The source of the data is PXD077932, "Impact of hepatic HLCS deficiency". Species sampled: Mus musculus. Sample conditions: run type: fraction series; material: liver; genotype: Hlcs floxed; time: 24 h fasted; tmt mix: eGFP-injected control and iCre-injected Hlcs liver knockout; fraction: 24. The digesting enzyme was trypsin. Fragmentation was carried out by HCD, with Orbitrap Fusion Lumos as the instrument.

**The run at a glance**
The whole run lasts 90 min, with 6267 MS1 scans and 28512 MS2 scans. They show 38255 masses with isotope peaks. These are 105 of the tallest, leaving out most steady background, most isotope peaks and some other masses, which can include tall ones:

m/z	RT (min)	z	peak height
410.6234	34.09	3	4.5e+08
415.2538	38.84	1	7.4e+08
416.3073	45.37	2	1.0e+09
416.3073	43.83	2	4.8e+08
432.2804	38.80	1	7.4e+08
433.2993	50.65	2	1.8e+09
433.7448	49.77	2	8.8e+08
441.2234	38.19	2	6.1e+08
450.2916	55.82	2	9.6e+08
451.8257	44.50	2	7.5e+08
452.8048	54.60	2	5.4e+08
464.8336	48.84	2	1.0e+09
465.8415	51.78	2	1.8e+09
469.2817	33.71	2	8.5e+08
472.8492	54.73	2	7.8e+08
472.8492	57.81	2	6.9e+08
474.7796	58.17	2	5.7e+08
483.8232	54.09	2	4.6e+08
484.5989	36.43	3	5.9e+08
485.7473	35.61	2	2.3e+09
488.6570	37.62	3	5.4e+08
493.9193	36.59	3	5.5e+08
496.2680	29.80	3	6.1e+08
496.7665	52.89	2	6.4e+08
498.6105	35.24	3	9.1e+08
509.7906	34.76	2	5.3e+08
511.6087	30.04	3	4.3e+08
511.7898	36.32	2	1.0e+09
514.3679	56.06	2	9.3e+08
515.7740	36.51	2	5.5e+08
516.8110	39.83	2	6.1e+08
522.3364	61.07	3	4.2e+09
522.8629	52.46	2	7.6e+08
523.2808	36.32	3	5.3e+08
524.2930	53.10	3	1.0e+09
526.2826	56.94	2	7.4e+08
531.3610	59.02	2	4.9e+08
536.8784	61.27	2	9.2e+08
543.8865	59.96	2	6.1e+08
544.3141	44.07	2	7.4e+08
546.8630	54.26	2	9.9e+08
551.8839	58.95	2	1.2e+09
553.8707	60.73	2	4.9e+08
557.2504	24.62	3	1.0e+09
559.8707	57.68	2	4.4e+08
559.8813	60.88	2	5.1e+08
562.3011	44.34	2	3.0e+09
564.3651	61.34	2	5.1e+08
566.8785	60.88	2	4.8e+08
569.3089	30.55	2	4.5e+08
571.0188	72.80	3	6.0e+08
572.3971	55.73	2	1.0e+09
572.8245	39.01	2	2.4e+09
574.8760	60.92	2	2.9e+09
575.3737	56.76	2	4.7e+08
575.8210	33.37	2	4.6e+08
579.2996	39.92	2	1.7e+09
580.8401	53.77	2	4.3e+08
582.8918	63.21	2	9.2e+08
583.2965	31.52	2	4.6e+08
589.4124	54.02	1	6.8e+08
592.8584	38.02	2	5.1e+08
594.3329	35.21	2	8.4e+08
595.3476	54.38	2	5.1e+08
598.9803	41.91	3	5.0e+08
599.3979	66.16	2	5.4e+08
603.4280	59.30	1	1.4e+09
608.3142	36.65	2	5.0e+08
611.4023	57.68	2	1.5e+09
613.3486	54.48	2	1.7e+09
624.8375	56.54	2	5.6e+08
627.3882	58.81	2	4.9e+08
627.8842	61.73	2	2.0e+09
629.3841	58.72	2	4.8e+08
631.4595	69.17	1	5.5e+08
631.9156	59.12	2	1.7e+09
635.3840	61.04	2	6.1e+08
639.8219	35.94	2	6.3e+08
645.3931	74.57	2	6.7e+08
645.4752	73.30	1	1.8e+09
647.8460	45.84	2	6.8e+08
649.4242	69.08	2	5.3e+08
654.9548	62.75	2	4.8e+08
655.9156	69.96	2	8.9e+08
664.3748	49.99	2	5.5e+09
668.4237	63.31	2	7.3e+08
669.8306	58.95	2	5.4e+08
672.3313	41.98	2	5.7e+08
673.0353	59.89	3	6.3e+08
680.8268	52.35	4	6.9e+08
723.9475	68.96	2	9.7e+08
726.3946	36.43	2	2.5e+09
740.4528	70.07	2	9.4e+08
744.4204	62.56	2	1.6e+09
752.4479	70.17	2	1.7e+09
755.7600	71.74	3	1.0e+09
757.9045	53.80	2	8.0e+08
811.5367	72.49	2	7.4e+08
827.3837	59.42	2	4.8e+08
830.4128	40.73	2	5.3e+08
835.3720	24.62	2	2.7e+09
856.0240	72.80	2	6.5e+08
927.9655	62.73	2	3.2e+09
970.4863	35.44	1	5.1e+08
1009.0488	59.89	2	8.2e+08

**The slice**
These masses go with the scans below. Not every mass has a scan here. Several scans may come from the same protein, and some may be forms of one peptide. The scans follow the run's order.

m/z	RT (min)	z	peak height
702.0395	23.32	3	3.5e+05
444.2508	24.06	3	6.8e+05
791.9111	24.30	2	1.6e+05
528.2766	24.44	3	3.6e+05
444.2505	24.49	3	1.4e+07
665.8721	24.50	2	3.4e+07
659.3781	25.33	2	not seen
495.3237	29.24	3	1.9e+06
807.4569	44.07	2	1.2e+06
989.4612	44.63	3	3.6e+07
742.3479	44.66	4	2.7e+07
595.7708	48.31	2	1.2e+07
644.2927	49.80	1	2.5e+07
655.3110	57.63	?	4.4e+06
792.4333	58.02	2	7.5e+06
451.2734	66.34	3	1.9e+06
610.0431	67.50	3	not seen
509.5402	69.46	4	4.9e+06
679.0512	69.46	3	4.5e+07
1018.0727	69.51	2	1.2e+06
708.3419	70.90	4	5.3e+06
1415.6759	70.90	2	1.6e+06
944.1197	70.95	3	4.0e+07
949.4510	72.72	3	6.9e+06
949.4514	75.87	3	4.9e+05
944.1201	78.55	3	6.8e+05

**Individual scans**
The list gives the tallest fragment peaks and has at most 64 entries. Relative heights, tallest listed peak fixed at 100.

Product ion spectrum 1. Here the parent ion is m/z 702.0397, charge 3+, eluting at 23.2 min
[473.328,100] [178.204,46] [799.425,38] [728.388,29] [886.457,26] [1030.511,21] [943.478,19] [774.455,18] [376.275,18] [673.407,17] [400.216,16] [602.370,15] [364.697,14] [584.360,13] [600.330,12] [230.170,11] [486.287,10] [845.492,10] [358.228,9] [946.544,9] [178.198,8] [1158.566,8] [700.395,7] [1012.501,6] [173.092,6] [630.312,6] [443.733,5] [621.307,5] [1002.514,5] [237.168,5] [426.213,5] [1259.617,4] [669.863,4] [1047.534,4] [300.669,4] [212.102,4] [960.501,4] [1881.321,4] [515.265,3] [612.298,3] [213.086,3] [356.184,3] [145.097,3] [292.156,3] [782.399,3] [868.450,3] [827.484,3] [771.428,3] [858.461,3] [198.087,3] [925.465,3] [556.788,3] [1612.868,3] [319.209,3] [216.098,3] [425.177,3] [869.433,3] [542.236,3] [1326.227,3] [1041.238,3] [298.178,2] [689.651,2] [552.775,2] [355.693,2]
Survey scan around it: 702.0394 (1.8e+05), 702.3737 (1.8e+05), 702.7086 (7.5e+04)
Labelled peaks: 376.275 is y1, 473.328 is y2, 237.168 is y2 2+, 602.370 is y3, 673.407 is y4, 774.455 is y5, 845.492 is y6, 946.544 is y7, 358.228 is b1, 486.287 is b2, 600.330 is b3, 728.388 is b4, 799.425 is b5, 886.457 is b6, 943.478 is b7, 1030.511 is b8, 1158.566 is b9, 1259.617 is b10, 584.360 is y3-H2O, 827.484 is y6-H2O, 782.399 is b5-NH3, 868.450 is b6-H2O, 869.433 is b6-NH3, 925.465 is b7-H2O, 1012.501 is b8-H2O, 700.395 is a4, 771.428 is a5, 858.461 is a6, 1002.514 is a8, 145.097 is internal-TA-CO, 173.092 is internal-TA, 198.087 is internal-SQ-H2O, 216.098 is internal-SQ, 230.170 is intact tag
Top candidate: (tmt)-QQNQASGSQTATAEPK(tmt) (99%)

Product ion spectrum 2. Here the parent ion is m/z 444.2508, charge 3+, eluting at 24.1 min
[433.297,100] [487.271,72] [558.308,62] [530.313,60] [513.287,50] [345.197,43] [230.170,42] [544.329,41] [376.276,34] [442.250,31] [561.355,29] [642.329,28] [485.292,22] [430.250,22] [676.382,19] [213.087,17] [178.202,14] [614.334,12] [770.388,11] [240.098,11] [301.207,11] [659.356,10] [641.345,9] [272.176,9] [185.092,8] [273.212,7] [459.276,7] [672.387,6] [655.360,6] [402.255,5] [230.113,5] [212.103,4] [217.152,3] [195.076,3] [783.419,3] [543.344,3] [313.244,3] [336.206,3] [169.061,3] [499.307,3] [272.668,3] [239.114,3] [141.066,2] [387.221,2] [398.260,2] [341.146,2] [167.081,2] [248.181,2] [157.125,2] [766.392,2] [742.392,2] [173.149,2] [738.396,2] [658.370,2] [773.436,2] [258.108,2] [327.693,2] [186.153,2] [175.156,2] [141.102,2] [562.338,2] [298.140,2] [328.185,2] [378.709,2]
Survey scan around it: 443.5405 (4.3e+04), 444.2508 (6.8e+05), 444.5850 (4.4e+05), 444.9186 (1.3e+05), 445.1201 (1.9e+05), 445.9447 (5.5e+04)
Labelled peaks: 376.276 is y1, 433.297 is y2, 217.152 is y2 2+, 561.355 is y3, 345.197 is b1, 442.250 is b2, 513.287 is b3, 642.329 is b4, 770.388 is b5, 543.344 is y3-H2O, 544.329 is y3-NH3, 272.668 is y3-NH3 2+, 672.387 is y4-NH3, 485.292 is a3, 614.334 is a4, 742.392 is a5, 230.113 is internal-EQ-CO, 240.098 is internal-EQ-H2O, 258.108 is internal-EQ, 298.140 is internal-PAE, 230.170 is intact tag
Top candidate: (tmt)-DPAEQQGK(tmt) (99%)

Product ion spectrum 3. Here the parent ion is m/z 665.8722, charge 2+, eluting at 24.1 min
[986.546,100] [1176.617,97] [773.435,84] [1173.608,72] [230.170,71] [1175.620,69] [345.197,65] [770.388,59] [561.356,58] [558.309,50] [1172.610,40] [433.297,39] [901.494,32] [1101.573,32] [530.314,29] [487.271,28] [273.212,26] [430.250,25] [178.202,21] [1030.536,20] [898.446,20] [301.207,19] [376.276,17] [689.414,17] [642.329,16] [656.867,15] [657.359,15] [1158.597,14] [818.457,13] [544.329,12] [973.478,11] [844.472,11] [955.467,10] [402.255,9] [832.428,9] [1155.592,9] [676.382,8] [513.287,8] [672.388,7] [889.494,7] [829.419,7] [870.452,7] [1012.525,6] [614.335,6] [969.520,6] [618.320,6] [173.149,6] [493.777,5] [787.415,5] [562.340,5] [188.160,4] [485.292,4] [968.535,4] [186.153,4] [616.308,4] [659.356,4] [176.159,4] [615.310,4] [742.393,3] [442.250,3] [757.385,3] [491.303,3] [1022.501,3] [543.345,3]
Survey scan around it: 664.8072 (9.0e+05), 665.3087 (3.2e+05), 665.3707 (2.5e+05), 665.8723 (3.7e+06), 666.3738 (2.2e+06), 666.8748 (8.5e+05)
Same neutral mass as scan 2, in a different charge state and at about the same time. Shared peaks include that scan's b1, b2, b3, b4, b5, y1, y2 and y3.
Labelled peaks: 376.276 is y1, 433.297 is y2, 561.356 is y3, 689.414 is y4, 818.457 is y5, 889.494 is y6, 986.546 is y7, 493.777 is y7 2+, 345.197 is b1, 442.250 is b2, 513.287 is b3, 642.329 is b4, 770.388 is b5, 898.446 is b6, 955.467 is b7, 543.345 is y3-H2O, 544.329 is y3-NH3, 672.388 is y4-NH3, 968.535 is y7-H2O, 969.520 is y7-NH3, 485.292 is a3, 614.335 is a4, 742.393 is a5, 870.452 is a6, 656.867 is p-H2O 2+, 657.359 is p-NH3 2+, 230.170 is intact tag
Top candidate: (tmt)-DPAEQQGK(tmt) (99%)

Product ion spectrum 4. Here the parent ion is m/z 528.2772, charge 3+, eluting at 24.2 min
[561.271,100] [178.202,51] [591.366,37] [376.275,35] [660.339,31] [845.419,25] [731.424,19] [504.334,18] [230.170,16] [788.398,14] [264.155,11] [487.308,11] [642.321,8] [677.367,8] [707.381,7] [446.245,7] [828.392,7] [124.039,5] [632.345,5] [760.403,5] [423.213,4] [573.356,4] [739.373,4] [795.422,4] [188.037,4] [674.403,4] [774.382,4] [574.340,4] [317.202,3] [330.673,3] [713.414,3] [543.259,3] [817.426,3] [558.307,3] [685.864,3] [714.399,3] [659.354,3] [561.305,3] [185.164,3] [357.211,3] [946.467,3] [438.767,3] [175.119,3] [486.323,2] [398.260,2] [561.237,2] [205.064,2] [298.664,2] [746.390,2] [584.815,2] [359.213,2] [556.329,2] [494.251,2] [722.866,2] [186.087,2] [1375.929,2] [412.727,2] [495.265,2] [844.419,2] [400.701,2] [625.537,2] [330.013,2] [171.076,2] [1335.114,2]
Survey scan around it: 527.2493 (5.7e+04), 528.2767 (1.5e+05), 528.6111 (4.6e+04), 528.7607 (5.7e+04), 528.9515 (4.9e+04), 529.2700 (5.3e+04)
Labelled peaks: 376.275 is y1, 504.334 is y2, 591.366 is y3, 795.422 is y5, 317.202 is b1, 446.245 is b2, 561.271 is b3, 660.339 is b4, 788.398 is b5, 845.419 is b6, 486.323 is y2-H2O, 487.308 is y2-NH3, 573.356 is y3-H2O, 574.340 is y3-NH3, 674.403 is y4-CH4SO, 731.424 is y5-CH4SO, 543.259 is b3-H2O, 828.392 is b6-NH3, 632.345 is a4, 760.403 is a5, 817.426 is a6, 186.087 is internal-QG, 205.064 is internal-GM(ox), 230.170 is intact tag
Top candidate: (tmt)-SEDVQGM(ox)SQK(tmt) (99%)

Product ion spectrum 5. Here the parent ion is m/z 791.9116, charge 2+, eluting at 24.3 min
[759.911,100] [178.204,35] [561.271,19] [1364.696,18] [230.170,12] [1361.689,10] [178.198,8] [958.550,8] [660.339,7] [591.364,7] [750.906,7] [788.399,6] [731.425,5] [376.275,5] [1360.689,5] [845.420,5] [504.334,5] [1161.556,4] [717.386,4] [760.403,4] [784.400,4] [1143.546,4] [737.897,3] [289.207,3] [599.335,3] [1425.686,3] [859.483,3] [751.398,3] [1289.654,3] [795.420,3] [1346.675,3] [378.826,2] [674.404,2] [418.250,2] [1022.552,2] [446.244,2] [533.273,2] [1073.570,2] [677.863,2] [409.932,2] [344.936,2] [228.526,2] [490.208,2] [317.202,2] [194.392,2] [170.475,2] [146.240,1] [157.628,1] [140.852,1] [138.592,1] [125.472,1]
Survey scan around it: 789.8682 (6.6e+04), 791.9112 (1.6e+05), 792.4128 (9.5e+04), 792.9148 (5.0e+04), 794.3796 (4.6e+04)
The same neutral mass as scan 4, in a different charge state and at about the same time. Shared peaks include scan 4's b3, b4, b5, b6, y1, y2, y3 and y5.
Labelled peaks: 376.275 is y1, 504.334 is y2, 591.364 is y3, 795.420 is y5, 1022.552 is y7, 317.202 is b1, 446.244 is b2, 561.271 is b3, 660.339 is b4, 788.399 is b5, 845.420 is b6, 674.404 is y4-CH4SO, 731.425 is y5-CH4SO, 859.483 is y6-CH4SO, 958.550 is y7-CH4SO, 1143.546 is b9-CH4SO, 289.207 is a1, 418.250 is a2, 533.273 is a3, 760.403 is a5, 759.911 is p-CH4SO 2+, 230.170 is intact tag
Top candidate: (tmt)-SEDVQGM(ox)SQK(tmt) (99%)

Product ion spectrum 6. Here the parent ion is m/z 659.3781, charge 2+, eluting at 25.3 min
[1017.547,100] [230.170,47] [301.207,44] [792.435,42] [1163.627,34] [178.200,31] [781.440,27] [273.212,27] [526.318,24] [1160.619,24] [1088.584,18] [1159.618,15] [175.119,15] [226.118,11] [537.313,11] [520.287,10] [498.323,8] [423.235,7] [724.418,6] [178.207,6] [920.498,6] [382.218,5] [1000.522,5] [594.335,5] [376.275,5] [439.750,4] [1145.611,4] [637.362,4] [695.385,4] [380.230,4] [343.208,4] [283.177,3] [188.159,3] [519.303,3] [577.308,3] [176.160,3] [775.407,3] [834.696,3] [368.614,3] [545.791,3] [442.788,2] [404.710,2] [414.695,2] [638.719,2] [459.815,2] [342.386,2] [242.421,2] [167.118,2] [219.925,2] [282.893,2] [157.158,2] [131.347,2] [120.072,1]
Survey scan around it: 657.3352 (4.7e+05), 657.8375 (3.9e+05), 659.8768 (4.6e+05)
Labelled peaks: 175.119 is y1, 343.208 is y3, 537.313 is y5, 594.335 is y6, 695.385 is y7, 792.435 is y8, 920.498 is y9, 1017.547 is y10, 301.207 is b1, 526.318 is b3, 724.418 is b5, 781.440 is b6, 423.235 is y4-NH3, 520.287 is y5-NH3, 577.308 is y6-NH3, 775.407 is y8-NH3, 1000.522 is y10-NH3, 273.212 is a1, 498.323 is a3, 226.118 is internal-PQ, 230.170 is intact tag
Top candidate: (tmt)-APQPTGPPPAR (99%)

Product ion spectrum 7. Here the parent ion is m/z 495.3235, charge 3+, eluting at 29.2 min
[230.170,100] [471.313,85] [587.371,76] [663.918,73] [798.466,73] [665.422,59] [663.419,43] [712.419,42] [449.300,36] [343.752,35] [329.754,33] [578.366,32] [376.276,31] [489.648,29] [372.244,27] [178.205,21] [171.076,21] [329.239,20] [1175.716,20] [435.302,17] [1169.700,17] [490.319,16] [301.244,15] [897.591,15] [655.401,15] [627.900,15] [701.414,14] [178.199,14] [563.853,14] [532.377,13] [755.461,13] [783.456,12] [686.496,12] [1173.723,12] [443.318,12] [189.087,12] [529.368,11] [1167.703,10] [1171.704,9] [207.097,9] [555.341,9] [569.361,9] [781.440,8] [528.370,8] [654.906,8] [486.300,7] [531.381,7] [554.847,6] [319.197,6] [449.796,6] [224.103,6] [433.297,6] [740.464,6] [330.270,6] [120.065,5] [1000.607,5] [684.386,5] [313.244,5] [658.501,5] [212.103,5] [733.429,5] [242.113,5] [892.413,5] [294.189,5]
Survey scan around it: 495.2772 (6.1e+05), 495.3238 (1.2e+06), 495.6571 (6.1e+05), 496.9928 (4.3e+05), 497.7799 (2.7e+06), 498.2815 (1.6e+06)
Labelled peaks: 376.276 is y1, 490.319 is y2, 587.371 is y3, 294.189 is y3 2+, 701.414 is y4, 798.466 is y5, 578.366 is y6 2+, 329.239 is b1, 686.496 is b2, 343.752 is b2 2+, 897.591 is b4, 449.300 is b4 2+, 554.847 is b6 2+, 569.361 is y3-H2O, 684.386 is y4-NH3, 781.440 is y5-NH3, 301.244 is a1, 658.501 is a2, 489.648 is p-NH3 3+, 230.170 is intact tag
Top candidate: (tmt)-VK(tmt)PNPNK(tmt) (99%)

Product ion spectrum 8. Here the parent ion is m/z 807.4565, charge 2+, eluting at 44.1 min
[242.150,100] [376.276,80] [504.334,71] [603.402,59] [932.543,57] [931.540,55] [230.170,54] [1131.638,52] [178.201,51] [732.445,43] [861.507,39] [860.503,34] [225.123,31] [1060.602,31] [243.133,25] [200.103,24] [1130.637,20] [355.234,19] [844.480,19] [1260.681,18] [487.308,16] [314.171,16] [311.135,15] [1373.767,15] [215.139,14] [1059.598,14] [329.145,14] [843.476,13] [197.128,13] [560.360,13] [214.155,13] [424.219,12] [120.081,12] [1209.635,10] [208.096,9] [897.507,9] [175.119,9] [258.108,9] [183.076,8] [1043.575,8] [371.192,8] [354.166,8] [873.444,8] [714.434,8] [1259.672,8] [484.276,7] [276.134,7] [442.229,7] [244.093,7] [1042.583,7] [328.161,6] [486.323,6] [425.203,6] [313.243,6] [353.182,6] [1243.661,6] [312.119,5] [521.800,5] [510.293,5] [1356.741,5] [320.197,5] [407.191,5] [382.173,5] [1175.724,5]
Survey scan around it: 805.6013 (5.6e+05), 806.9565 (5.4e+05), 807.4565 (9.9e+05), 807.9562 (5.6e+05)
Labelled peaks: 376.276 is y1, 504.334 is y2, 603.402 is y3, 732.445 is y4, 860.503 is y5, 931.540 is y6, 1059.598 is y7, 1130.637 is y8, 1259.672 is y9, 242.150 is b2, 355.234 is b3, 484.276 is b4, 486.323 is y2-H2O, 487.308 is y2-NH3, 714.434 is y4-H2O, 843.476 is y5-NH3, 225.123 is b2-NH3, 214.155 is a2, 200.103 is internal-AQ, 215.139 is internal-LE-CO, 243.133 is internal-LE, 258.108 is internal-QE, 311.135 is internal-EAQ-H2O, 314.171 is internal-LEA, 328.161 is internal-QAQ, 329.145 is internal-EAQ, 353.182 is internal-QLE-H2O, 371.192 is internal-QLE, 442.229 is internal-QLEA, 230.170 is intact tag, 932.543 is y6 isotope
Top candidate: LQLEAQAQEVQK(tmt) (99%)

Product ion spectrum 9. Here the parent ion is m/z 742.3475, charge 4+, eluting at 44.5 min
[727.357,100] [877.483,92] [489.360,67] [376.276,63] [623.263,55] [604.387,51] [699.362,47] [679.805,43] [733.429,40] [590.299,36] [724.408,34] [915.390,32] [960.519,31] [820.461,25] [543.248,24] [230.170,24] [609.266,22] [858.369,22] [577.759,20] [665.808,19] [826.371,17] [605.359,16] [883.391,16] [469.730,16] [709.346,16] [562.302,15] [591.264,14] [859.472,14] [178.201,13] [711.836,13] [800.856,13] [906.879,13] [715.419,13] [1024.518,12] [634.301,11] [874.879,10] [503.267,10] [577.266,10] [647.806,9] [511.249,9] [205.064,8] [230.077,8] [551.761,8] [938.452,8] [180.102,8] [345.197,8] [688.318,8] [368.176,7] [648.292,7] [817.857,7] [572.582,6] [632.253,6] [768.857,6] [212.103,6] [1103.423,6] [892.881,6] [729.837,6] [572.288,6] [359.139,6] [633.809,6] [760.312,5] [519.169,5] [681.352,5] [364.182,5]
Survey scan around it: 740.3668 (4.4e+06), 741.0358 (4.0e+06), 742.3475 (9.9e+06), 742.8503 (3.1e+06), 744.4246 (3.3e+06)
Labelled peaks: 376.276 is y1, 489.360 is y2, 604.387 is y3, 733.429 is y4, 820.461 is y5, 877.483 is y6, 1024.518 is y7, 345.197 is b1, 503.267 is b3, 590.299 is b4, 727.357 is b5, 364.182 is b5 2+, 938.452 is b7, 469.730 is b7 2+, 543.248 is b8 2+, 623.263 is b9 2+, 679.805 is b10 2+, 800.856 is b12 2+, 858.369 is b13 2+, 915.390 is b14 2+, 715.419 is y4-H2O, 859.472 is y6-H2O, 960.519 is y7-CH4SO, 572.288 is b4-H2O, 709.346 is b5-H2O, 906.879 is b14-NH3 2+, 562.302 is a4, 699.362 is a5, 205.064 is internal-M(ox)G, 212.103 is internal-PN, 230.077 is internal-ND, 359.139 is internal-PNM(ox), 519.169 is internal-PNM(ox)C(cam), 632.253 is internal-PNM(ox)C(cam)L, 760.312 is internal-PNM(ox)C(cam)LQ, 230.170 is intact tag
Top candidate: (tmt)-DGTSHPNM(ox)C(cam)LQNDNLM(ox)GSEDLK(tmt) (99%)

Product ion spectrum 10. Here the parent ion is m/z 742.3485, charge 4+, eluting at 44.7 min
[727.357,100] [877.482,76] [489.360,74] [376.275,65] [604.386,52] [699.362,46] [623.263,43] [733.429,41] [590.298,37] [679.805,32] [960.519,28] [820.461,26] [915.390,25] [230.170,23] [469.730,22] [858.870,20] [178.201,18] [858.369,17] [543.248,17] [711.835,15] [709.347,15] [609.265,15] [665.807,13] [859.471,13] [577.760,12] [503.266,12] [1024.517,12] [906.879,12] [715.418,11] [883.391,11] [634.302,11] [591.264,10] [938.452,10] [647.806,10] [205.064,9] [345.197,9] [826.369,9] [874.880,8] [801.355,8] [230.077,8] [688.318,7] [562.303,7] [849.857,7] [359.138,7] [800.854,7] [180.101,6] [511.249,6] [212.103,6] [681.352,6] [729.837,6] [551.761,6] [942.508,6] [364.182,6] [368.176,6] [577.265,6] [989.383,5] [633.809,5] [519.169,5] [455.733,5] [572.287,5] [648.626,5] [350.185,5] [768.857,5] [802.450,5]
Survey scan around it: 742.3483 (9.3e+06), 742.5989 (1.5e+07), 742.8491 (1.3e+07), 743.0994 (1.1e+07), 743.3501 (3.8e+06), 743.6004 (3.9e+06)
Same precursor as scan 9 and at about the same time. Recurring here: that scan's b14 2+, y1, y2, y3, y4, y5, y6 and y7.
Labelled peaks: 376.275 is y1, 489.360 is y2, 604.386 is y3, 733.429 is y4, 820.461 is y5, 877.482 is y6, 1024.517 is y7, 345.197 is b1, 503.266 is b3, 590.298 is b4, 727.357 is b5, 364.182 is b5 2+, 938.452 is b7, 469.730 is b7 2+, 543.248 is b8 2+, 623.263 is b9 2+, 679.805 is b10 2+, 800.854 is b12 2+, 858.369 is b13 2+, 915.390 is b14 2+, 715.418 is y4-H2O, 802.450 is y5-H2O, 859.471 is y6-H2O, 960.519 is y7-CH4SO, 572.287 is b4-H2O, 709.347 is b5-H2O, 849.857 is b13-NH3 2+, 906.879 is b14-NH3 2+, 562.303 is a4, 699.362 is a5, 205.064 is internal-M(ox)G, 212.103 is internal-PN, 230.077 is internal-ND, 359.138 is internal-PNM(ox), 519.169 is internal-PNM(ox)C(cam), 230.170 is intact tag, 801.355 is b12 2+ isotope, 858.870 is b13 2+ isotope
Top candidate: (tmt)-DGTSHPNM(ox)C(cam)LQNDNLM(ox)GSEDLK(tmt) (99%)

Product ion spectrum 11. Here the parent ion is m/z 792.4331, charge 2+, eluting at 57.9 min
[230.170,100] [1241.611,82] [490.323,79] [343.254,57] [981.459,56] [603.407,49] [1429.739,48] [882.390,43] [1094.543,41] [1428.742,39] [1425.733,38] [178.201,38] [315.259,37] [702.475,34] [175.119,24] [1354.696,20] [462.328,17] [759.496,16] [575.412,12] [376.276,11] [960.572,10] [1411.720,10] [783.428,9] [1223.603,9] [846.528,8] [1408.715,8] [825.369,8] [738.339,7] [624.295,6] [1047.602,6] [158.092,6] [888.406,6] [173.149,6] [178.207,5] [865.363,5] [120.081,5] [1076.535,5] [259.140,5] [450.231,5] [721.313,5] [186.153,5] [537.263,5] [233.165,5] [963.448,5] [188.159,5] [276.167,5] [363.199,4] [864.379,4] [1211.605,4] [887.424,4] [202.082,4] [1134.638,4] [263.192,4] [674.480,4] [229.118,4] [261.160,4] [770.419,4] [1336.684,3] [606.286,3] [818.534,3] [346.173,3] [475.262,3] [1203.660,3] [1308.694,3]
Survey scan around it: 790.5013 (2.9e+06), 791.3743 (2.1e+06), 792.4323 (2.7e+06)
Labelled peaks: 175.119 is y1, 276.167 is y2, 363.199 is y3, 450.231 is y4, 537.263 is y5, 624.295 is y6, 738.339 is y7, 825.369 is y8, 882.390 is y9, 981.459 is y10, 1094.543 is y11, 1241.611 is y12, 343.254 is b1, 490.323 is b2, 603.407 is b3, 702.475 is b4, 759.496 is b5, 846.528 is b6, 960.572 is b7, 1047.602 is b8, 1134.638 is b9, 1308.694 is b11, 158.092 is y1-NH3, 259.140 is y2-NH3, 346.173 is y3-NH3, 606.286 is y6-H2O, 721.313 is y7-NH3, 864.379 is y9-H2O, 865.363 is y9-NH3, 963.448 is y10-H2O, 1076.535 is y11-H2O, 1223.603 is y12-H2O, 1203.660 is b10-H2O, 315.259 is a1, 462.328 is a2, 575.412 is a3, 674.480 is a4, 818.534 is a6, 783.428 is p-H2O 2+, 202.082 is internal-SN, 233.165 is internal-FI-CO, 261.160 is internal-FI, 120.081 is Imm-F, 230.170 is intact tag
Top candidate: (tmt)-LFIVGSNSSSSTR (99%)

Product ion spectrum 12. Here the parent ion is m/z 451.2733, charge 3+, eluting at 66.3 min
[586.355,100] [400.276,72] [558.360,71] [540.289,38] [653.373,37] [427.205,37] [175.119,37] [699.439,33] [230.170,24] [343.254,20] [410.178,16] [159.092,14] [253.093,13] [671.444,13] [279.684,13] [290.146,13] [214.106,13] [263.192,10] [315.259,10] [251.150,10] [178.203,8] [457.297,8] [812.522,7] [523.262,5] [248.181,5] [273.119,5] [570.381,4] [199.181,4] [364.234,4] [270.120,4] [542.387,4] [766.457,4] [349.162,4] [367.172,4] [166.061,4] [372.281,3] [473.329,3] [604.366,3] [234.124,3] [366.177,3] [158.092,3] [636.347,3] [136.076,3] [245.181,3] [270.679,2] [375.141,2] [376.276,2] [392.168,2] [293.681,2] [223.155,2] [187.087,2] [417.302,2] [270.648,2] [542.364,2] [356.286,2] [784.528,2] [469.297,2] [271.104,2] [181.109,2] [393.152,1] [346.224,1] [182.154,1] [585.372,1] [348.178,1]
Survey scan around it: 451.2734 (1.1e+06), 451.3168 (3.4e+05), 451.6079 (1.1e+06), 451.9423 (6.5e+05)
Labelled peaks: 175.119 is y1, 290.146 is y2, 427.205 is y3, 214.106 is y3 2+, 540.289 is y4, 270.648 is y4 2+, 653.373 is y5, 766.457 is y6, 343.254 is b1, 400.276 is b2, 586.355 is b3, 699.439 is b4, 812.522 is b5, 158.092 is y1-NH3, 273.119 is y2-NH3, 410.178 is y3-NH3, 523.262 is y4-NH3, 636.347 is y5-NH3, 315.259 is a1, 372.281 is a2, 558.360 is a3, 671.444 is a4, 784.528 is a5, 223.155 is internal-IH-CO, 251.150 is internal-IH, 253.093 is internal-HD, 364.234 is internal-LIH, 366.177 is internal-IHD, 159.092 is Imm-W, 230.170 is intact tag
Top candidate: (tmt)-LGWILIHDR (99%)

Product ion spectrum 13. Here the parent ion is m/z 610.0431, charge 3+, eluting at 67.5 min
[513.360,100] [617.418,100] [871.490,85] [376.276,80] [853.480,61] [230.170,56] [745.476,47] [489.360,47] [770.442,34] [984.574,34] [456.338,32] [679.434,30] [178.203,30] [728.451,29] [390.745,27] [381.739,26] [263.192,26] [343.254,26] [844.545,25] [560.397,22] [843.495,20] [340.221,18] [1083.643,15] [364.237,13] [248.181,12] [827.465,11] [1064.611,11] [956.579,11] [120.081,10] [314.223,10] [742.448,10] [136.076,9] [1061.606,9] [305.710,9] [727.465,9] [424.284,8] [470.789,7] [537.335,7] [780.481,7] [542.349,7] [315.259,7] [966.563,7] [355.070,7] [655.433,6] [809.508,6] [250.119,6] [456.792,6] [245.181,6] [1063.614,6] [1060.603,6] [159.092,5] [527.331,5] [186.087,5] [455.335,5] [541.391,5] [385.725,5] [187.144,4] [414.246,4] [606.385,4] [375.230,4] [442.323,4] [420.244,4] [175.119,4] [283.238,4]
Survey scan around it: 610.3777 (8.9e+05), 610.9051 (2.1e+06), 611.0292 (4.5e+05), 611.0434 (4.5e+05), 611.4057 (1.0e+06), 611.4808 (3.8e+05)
Labelled peaks: 376.276 is y1, 489.360 is y2, 245.181 is y2 2+, 560.397 is y3, 617.418 is y4, 745.476 is y5, 844.545 is y6, 343.254 is b1, 456.338 is b2, 513.360 is b3, 770.442 is b5, 871.490 is b6, 984.574 is b7, 1083.643 is b8, 728.451 is y5-NH3, 853.480 is b6-H2O, 966.563 is b7-H2O, 315.259 is a1, 742.448 is a5, 843.495 is a6, 956.579 is a7, 186.087 is internal-QG, 230.170 is intact tag
Top candidate: (tmt)-ILGPC(cam)TIVQGALK(tmt) (99%)

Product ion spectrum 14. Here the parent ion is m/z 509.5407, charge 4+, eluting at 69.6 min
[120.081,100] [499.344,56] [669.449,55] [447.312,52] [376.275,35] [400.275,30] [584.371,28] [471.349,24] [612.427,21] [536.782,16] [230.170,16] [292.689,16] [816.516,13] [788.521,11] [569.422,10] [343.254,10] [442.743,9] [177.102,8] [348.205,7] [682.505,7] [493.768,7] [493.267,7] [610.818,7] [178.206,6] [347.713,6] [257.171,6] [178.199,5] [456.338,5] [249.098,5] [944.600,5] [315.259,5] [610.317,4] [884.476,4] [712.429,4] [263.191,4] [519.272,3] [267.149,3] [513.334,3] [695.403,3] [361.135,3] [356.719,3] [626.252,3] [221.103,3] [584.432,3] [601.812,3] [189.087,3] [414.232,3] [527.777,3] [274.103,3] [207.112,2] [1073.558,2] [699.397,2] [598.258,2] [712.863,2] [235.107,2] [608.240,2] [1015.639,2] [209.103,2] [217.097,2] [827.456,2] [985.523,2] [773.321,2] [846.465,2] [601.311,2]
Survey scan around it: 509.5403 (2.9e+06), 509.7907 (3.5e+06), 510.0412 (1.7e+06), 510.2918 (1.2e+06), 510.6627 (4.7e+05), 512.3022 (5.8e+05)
Labelled peaks: 376.275 is y1, 447.312 is y2, 584.371 is y3, 292.689 is y3 2+, 712.429 is y4, 356.719 is y4 2+, 827.456 is y5, 414.232 is y5 2+, 884.476 is y6, 442.743 is y6 2+, 985.523 is y7, 493.267 is y7 2+, 536.782 is y8 2+, 610.317 is y9 2+, 343.254 is b1, 400.275 is b2, 499.344 is b3, 612.427 is b4, 669.449 is b5, 816.516 is b6, 695.403 is y4-NH3, 348.205 is y4-NH3 2+, 527.777 is y8-H2O 2+, 601.311 is y9-H2O 2+, 315.259 is a1, 471.349 is a3, 584.432 is a4, 788.521 is a6, 189.087 is internal-ST, 207.112 is internal-FS-CO, 209.103 is internal-HA, 217.097 is internal-FS-H2O, 235.107 is internal-FS, 274.103 is internal-TGD, 361.135 is internal-STGD, 120.081 is Imm-F, 230.170 is intact tag, 493.768 is y7 2+ isotope, 610.818 is y9 2+ isotope
Top candidate: (tmt)-LGVLGFFSTGDQHAK(tmt) (99%)

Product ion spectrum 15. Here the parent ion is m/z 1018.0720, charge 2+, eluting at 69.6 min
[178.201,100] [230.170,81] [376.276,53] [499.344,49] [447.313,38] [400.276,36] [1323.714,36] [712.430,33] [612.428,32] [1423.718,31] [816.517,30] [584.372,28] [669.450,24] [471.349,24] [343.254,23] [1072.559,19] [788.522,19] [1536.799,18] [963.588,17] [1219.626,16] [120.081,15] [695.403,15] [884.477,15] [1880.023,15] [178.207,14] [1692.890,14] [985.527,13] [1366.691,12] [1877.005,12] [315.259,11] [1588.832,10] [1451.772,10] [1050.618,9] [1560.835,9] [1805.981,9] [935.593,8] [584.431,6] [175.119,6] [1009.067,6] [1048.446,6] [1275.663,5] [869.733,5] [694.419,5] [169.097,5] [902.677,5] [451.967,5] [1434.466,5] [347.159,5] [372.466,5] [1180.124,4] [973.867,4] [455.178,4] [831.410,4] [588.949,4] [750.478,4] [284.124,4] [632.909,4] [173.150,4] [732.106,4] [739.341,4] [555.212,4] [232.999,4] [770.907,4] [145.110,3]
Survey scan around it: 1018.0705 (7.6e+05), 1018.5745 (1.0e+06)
Same neutral mass as scan 14, in a different charge state and at about the same time. Shared peaks include scan 14's b5, b6, y1, y2, y3, y4, y6 and y7.
Labelled peaks: 376.276 is y1, 447.313 is y2, 584.372 is y3, 712.430 is y4, 884.477 is y6, 985.527 is y7, 1072.559 is y8, 1219.626 is y9, 1366.691 is y10, 1423.718 is y11, 1536.799 is y12, 1692.890 is y14, 343.254 is b1, 400.276 is b2, 499.344 is b3, 612.428 is b4, 669.450 is b5, 816.517 is b6, 963.588 is b7, 1050.618 is b8, 1323.714 is b11, 1451.772 is b12, 1588.832 is b13, 694.419 is y4-H2O, 695.403 is y4-NH3, 315.259 is a1, 471.349 is a3, 584.431 is a4, 788.522 is a6, 935.593 is a7, 1560.835 is a13, 1009.067 is p-H2O 2+, 120.081 is Imm-F, 230.170 is intact tag
Top candidate: (tmt)-LGVLGFFSTGDQHAK(tmt) (99%)

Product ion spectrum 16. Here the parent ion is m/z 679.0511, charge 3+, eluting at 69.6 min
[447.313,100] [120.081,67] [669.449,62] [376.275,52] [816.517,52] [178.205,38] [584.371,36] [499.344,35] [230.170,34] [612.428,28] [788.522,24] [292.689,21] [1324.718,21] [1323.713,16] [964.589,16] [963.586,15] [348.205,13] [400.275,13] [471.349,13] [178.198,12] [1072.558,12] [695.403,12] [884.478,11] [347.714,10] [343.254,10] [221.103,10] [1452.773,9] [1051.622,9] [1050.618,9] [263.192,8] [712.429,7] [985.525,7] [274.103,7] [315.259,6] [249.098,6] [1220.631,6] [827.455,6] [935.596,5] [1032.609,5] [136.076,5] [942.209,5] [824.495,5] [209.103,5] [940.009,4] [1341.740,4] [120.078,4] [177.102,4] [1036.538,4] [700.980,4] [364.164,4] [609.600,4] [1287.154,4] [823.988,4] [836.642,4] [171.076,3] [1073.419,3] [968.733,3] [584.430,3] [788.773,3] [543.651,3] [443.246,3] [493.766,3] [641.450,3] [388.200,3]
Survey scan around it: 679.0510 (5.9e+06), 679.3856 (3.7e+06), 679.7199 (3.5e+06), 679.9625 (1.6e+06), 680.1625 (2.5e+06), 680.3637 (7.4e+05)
Same neutral mass as scan 15, in a different charge state and at about the same time. The peaks in common include scan 15's b11, y1, y2, y3, y4, y6, y7 and y8.
Labelled peaks: 376.275 is y1, 447.313 is y2, 584.371 is y3, 292.689 is y3 2+, 712.429 is y4, 827.455 is y5, 884.478 is y6, 985.525 is y7, 1072.558 is y8, 343.254 is b1, 400.275 is b2, 499.344 is b3, 612.428 is b4, 669.449 is b5, 816.517 is b6, 963.586 is b7, 1050.618 is b8, 1323.713 is b11, 695.403 is y4-NH3, 348.205 is y4-NH3 2+, 1032.609 is b8-H2O, 315.259 is a1, 471.349 is a3, 584.430 is a4, 641.450 is a5, 788.522 is a6, 935.596 is a7, 209.103 is internal-HA, 274.103 is internal-TGD, 120.081 is Imm-F, 230.170 is intact tag, 964.589 is b7 isotope, 1051.622 is b8 isotope, 1324.718 is b11 isotope
Top candidate: (tmt)-LGVLGFFSTGDQHAK(tmt) (99%)

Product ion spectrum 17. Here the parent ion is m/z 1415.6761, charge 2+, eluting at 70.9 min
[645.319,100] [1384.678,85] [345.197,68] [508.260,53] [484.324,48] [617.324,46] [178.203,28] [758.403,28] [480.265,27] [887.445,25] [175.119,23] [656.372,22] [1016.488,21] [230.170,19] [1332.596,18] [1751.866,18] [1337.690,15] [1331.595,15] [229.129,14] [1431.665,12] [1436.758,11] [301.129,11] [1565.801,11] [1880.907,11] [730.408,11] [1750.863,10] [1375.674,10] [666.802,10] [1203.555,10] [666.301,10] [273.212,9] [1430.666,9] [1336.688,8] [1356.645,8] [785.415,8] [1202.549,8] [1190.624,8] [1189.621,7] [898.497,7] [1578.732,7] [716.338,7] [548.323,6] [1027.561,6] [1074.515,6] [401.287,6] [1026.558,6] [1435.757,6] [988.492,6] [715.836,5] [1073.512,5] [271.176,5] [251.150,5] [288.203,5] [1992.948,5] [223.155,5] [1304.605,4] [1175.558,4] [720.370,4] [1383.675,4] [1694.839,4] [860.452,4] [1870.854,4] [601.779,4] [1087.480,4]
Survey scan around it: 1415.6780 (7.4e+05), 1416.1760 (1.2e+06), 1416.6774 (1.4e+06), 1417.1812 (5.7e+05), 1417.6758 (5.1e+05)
Labelled peaks: 175.119 is y1, 288.203 is y2, 401.287 is y3, 548.323 is y4, 720.370 is y6, 345.197 is b1, 508.260 is b2, 645.319 is b3, 758.403 is b4, 887.445 is b5, 1016.488 is b6, 1073.512 is b7, 1202.549 is b8, 1331.595 is b9, 1430.666 is b10, 715.836 is b10 2+, 271.176 is y2-NH3, 484.324 is y4-CH4SO, 656.372 is y6-CH4SO, 785.415 is y7-CH4SO, 898.497 is y8-CH4SO, 1026.558 is y9-CH4SO, 1189.621 is y10-CH4SO, 1336.688 is y11-CH4SO, 1435.757 is y12-CH4SO, 1750.863 is y15-CH4SO, 480.265 is a2, 617.324 is a3, 730.408 is a4, 988.492 is a6, 1383.675 is p-CH4SO 2+, 223.155 is internal-HI-CO, 251.150 is internal-HI, 301.129 is internal-YH, 230.170 is intact tag, 716.338 is b10 2+ isotope, 1027.561 is y9-CH4SO isotope, 1074.515 is b7 isotope, 1190.624 is y10-CH4SO isotope, 1203.555 is b8 isotope, 1332.596 is b9 isotope, 1431.665 is b10 isotope, 1751.866 is y15-CH4SO isotope
Top candidate: (tmt)-DYHIEEGEEVFYQLEGDM(ox)ILR (99%)

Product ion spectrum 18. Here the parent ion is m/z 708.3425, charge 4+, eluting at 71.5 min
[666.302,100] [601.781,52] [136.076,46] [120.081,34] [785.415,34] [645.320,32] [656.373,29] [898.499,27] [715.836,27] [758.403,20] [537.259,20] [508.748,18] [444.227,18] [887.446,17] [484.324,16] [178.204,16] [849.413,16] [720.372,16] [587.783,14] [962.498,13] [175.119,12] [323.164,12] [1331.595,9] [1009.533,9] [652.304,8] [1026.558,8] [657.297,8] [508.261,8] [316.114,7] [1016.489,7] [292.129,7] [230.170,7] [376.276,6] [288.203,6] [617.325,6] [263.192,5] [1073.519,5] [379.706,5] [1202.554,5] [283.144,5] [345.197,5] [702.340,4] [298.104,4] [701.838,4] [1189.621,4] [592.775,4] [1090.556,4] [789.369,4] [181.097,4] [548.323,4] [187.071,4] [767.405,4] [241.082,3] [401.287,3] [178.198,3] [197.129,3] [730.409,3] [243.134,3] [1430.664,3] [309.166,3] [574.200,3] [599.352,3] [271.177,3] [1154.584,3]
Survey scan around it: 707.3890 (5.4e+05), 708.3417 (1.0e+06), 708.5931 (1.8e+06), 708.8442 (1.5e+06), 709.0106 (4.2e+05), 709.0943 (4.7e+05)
The same neutral mass as scan 17, at another charge. Shared peaks include scan 17's b9, b10, b10 2+, y1, y2, y3, y4 and y6.
Labelled peaks: 175.119 is y1, 288.203 is y2, 401.287 is y3, 548.323 is y4, 720.372 is y6, 849.413 is y7, 962.498 is y8, 1090.556 is y9, 345.197 is b1, 508.261 is b2, 645.320 is b3, 323.164 is b3 2+, 758.403 is b4, 379.706 is b4 2+, 887.446 is b5, 444.227 is b5 2+, 1016.489 is b6, 508.748 is b6 2+, 1073.519 is b7, 537.259 is b7 2+, 1202.554 is b8, 601.781 is b8 2+, 1331.595 is b9, 666.302 is b9 2+, 1430.664 is b10, 715.836 is b10 2+, 789.369 is b11 2+, 271.177 is y2-NH3, 484.324 is y4-CH4SO, 599.352 is y5-CH4SO, 656.373 is y6-CH4SO, 785.415 is y7-CH4SO, 898.499 is y8-CH4SO, 1026.558 is y9-CH4SO, 1189.621 is y10-CH4SO, 592.775 is b8-H2O 2+, 657.297 is b9-H2O 2+, 617.325 is a3, 730.409 is a4, 187.071 is internal-EG, 243.134 is internal-IE, 292.129 is internal-YQ, 298.104 is internal-EEG-H2O, 316.114 is internal-EEG, 120.081 is Imm-F, 136.076 is Imm-Y, 230.170 is intact tag
Top candidate: (tmt)-DYHIEEGEEVFYQLEGDM(ox)ILR (99%)

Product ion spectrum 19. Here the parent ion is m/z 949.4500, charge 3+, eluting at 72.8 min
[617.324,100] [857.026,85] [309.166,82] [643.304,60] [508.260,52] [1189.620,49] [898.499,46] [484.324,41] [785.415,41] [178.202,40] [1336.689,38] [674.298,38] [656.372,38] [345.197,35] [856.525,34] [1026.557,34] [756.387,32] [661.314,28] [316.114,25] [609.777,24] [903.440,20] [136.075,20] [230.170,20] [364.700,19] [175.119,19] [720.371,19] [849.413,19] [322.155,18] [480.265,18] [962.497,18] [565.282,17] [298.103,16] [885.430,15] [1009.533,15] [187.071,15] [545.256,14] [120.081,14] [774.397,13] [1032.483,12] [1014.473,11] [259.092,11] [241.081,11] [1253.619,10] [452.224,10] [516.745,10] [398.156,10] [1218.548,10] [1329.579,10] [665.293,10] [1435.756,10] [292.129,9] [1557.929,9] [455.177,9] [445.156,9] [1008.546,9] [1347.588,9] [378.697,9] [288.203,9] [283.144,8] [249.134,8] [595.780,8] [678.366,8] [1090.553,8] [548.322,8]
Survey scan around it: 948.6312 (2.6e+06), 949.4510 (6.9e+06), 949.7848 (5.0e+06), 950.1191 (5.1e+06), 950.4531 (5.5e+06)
Against scan 18, this peptide measures about 15.99 Da heavier. Recurring here: scan 18's b2, y1, y2, y4, y6, y7, y8 and y9. Shifted by that mass, divided by the ion's charge: that scan's b3 to 661.314, b4 to 774.397, b5 to 903.440, b5 2+ to 452.224, b6 to 1032.483.
Labelled peaks: 175.119 is y1, 288.203 is y2, 548.322 is y4, 720.371 is y6, 849.413 is y7, 962.497 is y8, 1090.553 is y9, 1253.619 is y10, 345.197 is b1, 508.260 is b2, 661.314 is b3, 774.397 is b4, 903.440 is b5, 452.224 is b5 2+, 1032.483 is b6, 516.745 is b6 2+, 545.256 is b7 2+, 1218.548 is b8, 609.777 is b8 2+, 1347.588 is b9, 674.298 is b9 2+, 484.324 is y4-CH4SO, 656.372 is y6-CH4SO, 785.415 is y7-CH4SO, 898.499 is y8-CH4SO, 1026.557 is y9-CH4SO, 1189.620 is y10-CH4SO, 1336.689 is y11-CH4SO, 1435.756 is y12-CH4SO, 643.304 is b3-H2O, 322.155 is b3-H2O 2+, 756.387 is b4-H2O, 378.697 is b4-H2O 2+, 885.430 is b5-H2O, 1014.473 is b6-H2O, 1329.579 is b9-H2O, 665.293 is b9-H2O 2+, 480.265 is a2, 187.071 is internal-EG, 241.081 is internal-EE-H2O, 259.092 is internal-EE, 292.129 is internal-YQ, 298.103 is internal-EEG-H2O, 316.114 is internal-EEG, 445.156 is internal-EEGE, 120.081 is Imm-F, 136.075 is Imm-Y, 230.170 is intact tag
Top candidate: (tmt)-DYH(ox)IEEGEEVFYQLEGDM(ox)ILR (90%)

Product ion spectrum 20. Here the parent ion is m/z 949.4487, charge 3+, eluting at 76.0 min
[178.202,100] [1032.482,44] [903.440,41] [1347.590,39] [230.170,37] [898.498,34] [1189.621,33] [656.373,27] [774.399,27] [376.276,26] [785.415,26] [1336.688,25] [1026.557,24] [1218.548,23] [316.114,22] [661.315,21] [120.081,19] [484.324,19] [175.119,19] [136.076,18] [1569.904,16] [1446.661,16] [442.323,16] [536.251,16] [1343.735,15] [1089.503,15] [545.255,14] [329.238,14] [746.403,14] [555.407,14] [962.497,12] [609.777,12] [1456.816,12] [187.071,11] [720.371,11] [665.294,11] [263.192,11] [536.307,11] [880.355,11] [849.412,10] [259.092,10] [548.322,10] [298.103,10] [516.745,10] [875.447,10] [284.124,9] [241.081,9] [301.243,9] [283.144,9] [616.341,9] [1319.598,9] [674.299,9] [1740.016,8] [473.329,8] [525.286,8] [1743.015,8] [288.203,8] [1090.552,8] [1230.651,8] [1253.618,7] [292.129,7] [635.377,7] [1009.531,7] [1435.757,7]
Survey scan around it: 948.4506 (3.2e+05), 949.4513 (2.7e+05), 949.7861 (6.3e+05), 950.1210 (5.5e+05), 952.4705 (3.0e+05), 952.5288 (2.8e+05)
The same precursor as scan 19, but 3 min later. Shared peaks include that scan's y1, y2, y4, y6, y7, y8, y9 and y10.
Labelled peaks: 175.119 is y1, 288.203 is y2, 548.322 is y4, 720.371 is y6, 849.412 is y7, 962.497 is y8, 1090.552 is y9, 1253.618 is y10, 661.315 is b3, 774.399 is b4, 903.440 is b5, 1032.482 is b6, 516.745 is b6 2+, 1089.503 is b7, 545.255 is b7 2+, 1218.548 is b8, 609.777 is b8 2+, 1347.590 is b9, 674.299 is b9 2+, 1446.661 is b10, 484.324 is y4-CH4SO, 656.373 is y6-CH4SO, 785.415 is y7-CH4SO, 898.498 is y8-CH4SO, 1026.557 is y9-CH4SO, 1189.621 is y10-CH4SO, 1336.688 is y11-CH4SO, 1435.757 is y12-CH4SO, 536.251 is b7-H2O 2+, 665.294 is b9-H2O 2+, 746.403 is a4, 875.447 is a5, 1319.598 is a9, 298.103 is internal-EEG-H2O, 316.114 is internal-EEG, 120.081 is Imm-F, 136.076 is Imm-Y, 230.170 is intact tag
Top candidate: (tmt)-DYH(ox)IEEGEEVFYQLEGDM(ox)ILR (70%)

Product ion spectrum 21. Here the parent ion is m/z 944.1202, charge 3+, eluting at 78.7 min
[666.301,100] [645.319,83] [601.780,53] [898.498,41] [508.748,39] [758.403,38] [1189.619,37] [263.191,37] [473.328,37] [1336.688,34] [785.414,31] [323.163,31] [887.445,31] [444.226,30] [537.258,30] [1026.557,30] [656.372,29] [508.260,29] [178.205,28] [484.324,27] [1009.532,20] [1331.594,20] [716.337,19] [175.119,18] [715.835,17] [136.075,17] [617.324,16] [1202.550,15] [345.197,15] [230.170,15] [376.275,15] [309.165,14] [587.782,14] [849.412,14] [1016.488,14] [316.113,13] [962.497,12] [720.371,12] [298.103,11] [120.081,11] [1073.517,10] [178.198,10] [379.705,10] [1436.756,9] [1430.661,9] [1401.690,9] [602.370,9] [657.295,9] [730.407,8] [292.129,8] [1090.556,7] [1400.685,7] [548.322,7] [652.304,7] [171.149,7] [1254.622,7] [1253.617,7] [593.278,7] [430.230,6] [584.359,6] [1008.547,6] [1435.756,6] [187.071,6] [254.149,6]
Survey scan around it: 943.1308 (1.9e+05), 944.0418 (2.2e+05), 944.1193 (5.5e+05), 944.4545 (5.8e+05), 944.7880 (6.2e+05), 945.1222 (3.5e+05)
The same neutral mass as scan 17, in a different charge state, but 8 min later. Shared peaks include that scan's b7, b8, b9, b10, b10 2+, y1, y4 and y6.
Labelled peaks: 175.119 is y1, 548.322 is y4, 720.371 is y6, 849.412 is y7, 962.497 is y8, 1090.556 is y9, 1253.617 is y10, 1400.685 is y11, 345.197 is b1, 508.260 is b2, 645.319 is b3, 323.163 is b3 2+, 758.403 is b4, 379.705 is b4 2+, 887.445 is b5, 444.226 is b5 2+, 1016.488 is b6, 508.748 is b6 2+, 1073.517 is b7, 537.258 is b7 2+, 1202.550 is b8, 601.780 is b8 2+, 1331.594 is b9, 666.301 is b9 2+, 1430.661 is b10, 715.835 is b10 2+, 484.324 is y4-CH4SO, 656.372 is y6-CH4SO, 785.414 is y7-CH4SO, 898.498 is y8-CH4SO, 1026.557 is y9-CH4SO, 1189.619 is y10-CH4SO, 1336.688 is y11-CH4SO, 1435.756 is y12-CH4SO, 657.295 is b9-H2O 2+, 617.324 is a3, 730.407 is a4, 187.071 is internal-EG, 292.129 is internal-YQ, 298.103 is internal-EEG-H2O, 316.113 is internal-EEG, 120.081 is Imm-F, 136.075 is Imm-Y, 230.170 is intact tag, 716.337 is b10 2+ isotope, 1254.622 is y10 isotope, 1401.690 is y11 isotope, 1436.756 is y12-CH4SO isotope
Top candidate: (tmt)-DYHIEEGEEVFYQLEGDM(ox)ILR (99%)

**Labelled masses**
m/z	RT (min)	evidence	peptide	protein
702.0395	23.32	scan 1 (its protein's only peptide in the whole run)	(tmt)-QQNQASGSQTATAEPK(tmt)	Abcc3 (rests on one peptide)
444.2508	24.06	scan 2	(tmt)-DPAEQQGK(tmt)	Eif4g1
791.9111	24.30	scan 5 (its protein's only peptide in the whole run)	(tmt)-SEDVQGM(ox)SQK(tmt)	Parp14 (rests on one peptide)
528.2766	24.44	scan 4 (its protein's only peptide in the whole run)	(tmt)-SEDVQGM(ox)SQK(tmt)	Parp14 (rests on one peptide)
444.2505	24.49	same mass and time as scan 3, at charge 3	(tmt)-DPAEQQGK(tmt)	Eif4g1
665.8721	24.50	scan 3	(tmt)-DPAEQQGK(tmt)	Eif4g1
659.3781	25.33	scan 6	(tmt)-APQPTGPPPAR	Eif4g1
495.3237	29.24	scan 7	(tmt)-VK(tmt)PNPNK(tmt)	Tat
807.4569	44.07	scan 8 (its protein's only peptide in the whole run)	LQLEAQAQEVQK(tmt)	Mrps26 (rests on one peptide)
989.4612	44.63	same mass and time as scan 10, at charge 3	(tmt)-DGTSHPNM(ox)C(cam)LQNDNLM(ox)GSEDLK(tmt)	Ces2e
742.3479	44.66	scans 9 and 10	(tmt)-DGTSHPNM(ox)C(cam)LQNDNLM(ox)GSEDLK(tmt)	Ces2e
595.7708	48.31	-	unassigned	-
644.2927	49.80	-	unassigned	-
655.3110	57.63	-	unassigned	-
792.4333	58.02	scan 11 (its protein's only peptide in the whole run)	(tmt)-LFIVGSNSSSSTR	Gclm (rests on one peptide)
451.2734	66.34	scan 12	(tmt)-LGWILIHDR	Tat
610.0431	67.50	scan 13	(tmt)-ILGPC(cam)TIVQGALK(tmt)	Tat
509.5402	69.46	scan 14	(tmt)-LGVLGFFSTGDQHAK(tmt)	Ces2e
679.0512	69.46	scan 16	(tmt)-LGVLGFFSTGDQHAK(tmt)	Ces2e
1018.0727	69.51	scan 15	(tmt)-LGVLGFFSTGDQHAK(tmt)	Ces2e
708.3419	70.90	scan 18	(tmt)-DYHIEEGEEVFYQLEGDM(ox)ILR	Haao
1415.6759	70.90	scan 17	(tmt)-DYHIEEGEEVFYQLEGDM(ox)ILR	Haao
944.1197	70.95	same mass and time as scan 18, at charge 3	(tmt)-DYHIEEGEEVFYQLEGDM(ox)ILR	Haao
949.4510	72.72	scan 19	(tmt)-DYH(ox)IEEGEEVFYQLEGDM(ox)ILR	Haao
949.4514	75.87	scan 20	(tmt)-DYH(ox)IEEGEEVFYQLEGDM(ox)ILR (uncertain)	Haao, if the peptide is right
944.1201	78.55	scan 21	(tmt)-DYHIEEGEEVFYQLEGDM(ox)ILR	Haao

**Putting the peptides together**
- Scans 2, 3 and 6: 2 peptides of Eukaryotic translation initiation factor 4 gamma 1 (Eif4g1, Q6NZJ6). These scans cover residues 4-14 and 1568-1575 of its 1600 residues.
- Scans 7, 12 and 13: 3 peptides of Tyrosine aminotransferase (Tat, Q8QZR1). These scans cover residues 65-71, 289-297 and 316-328 of its 454 residues.
- Scans 9, 10, 14, 15 and 16: 2 peptides of Pyrethroid hydrolase Ces2e (Ces2e, Q8BK48). These scans cover residues 87-108 and 179-193 of its 559 residues.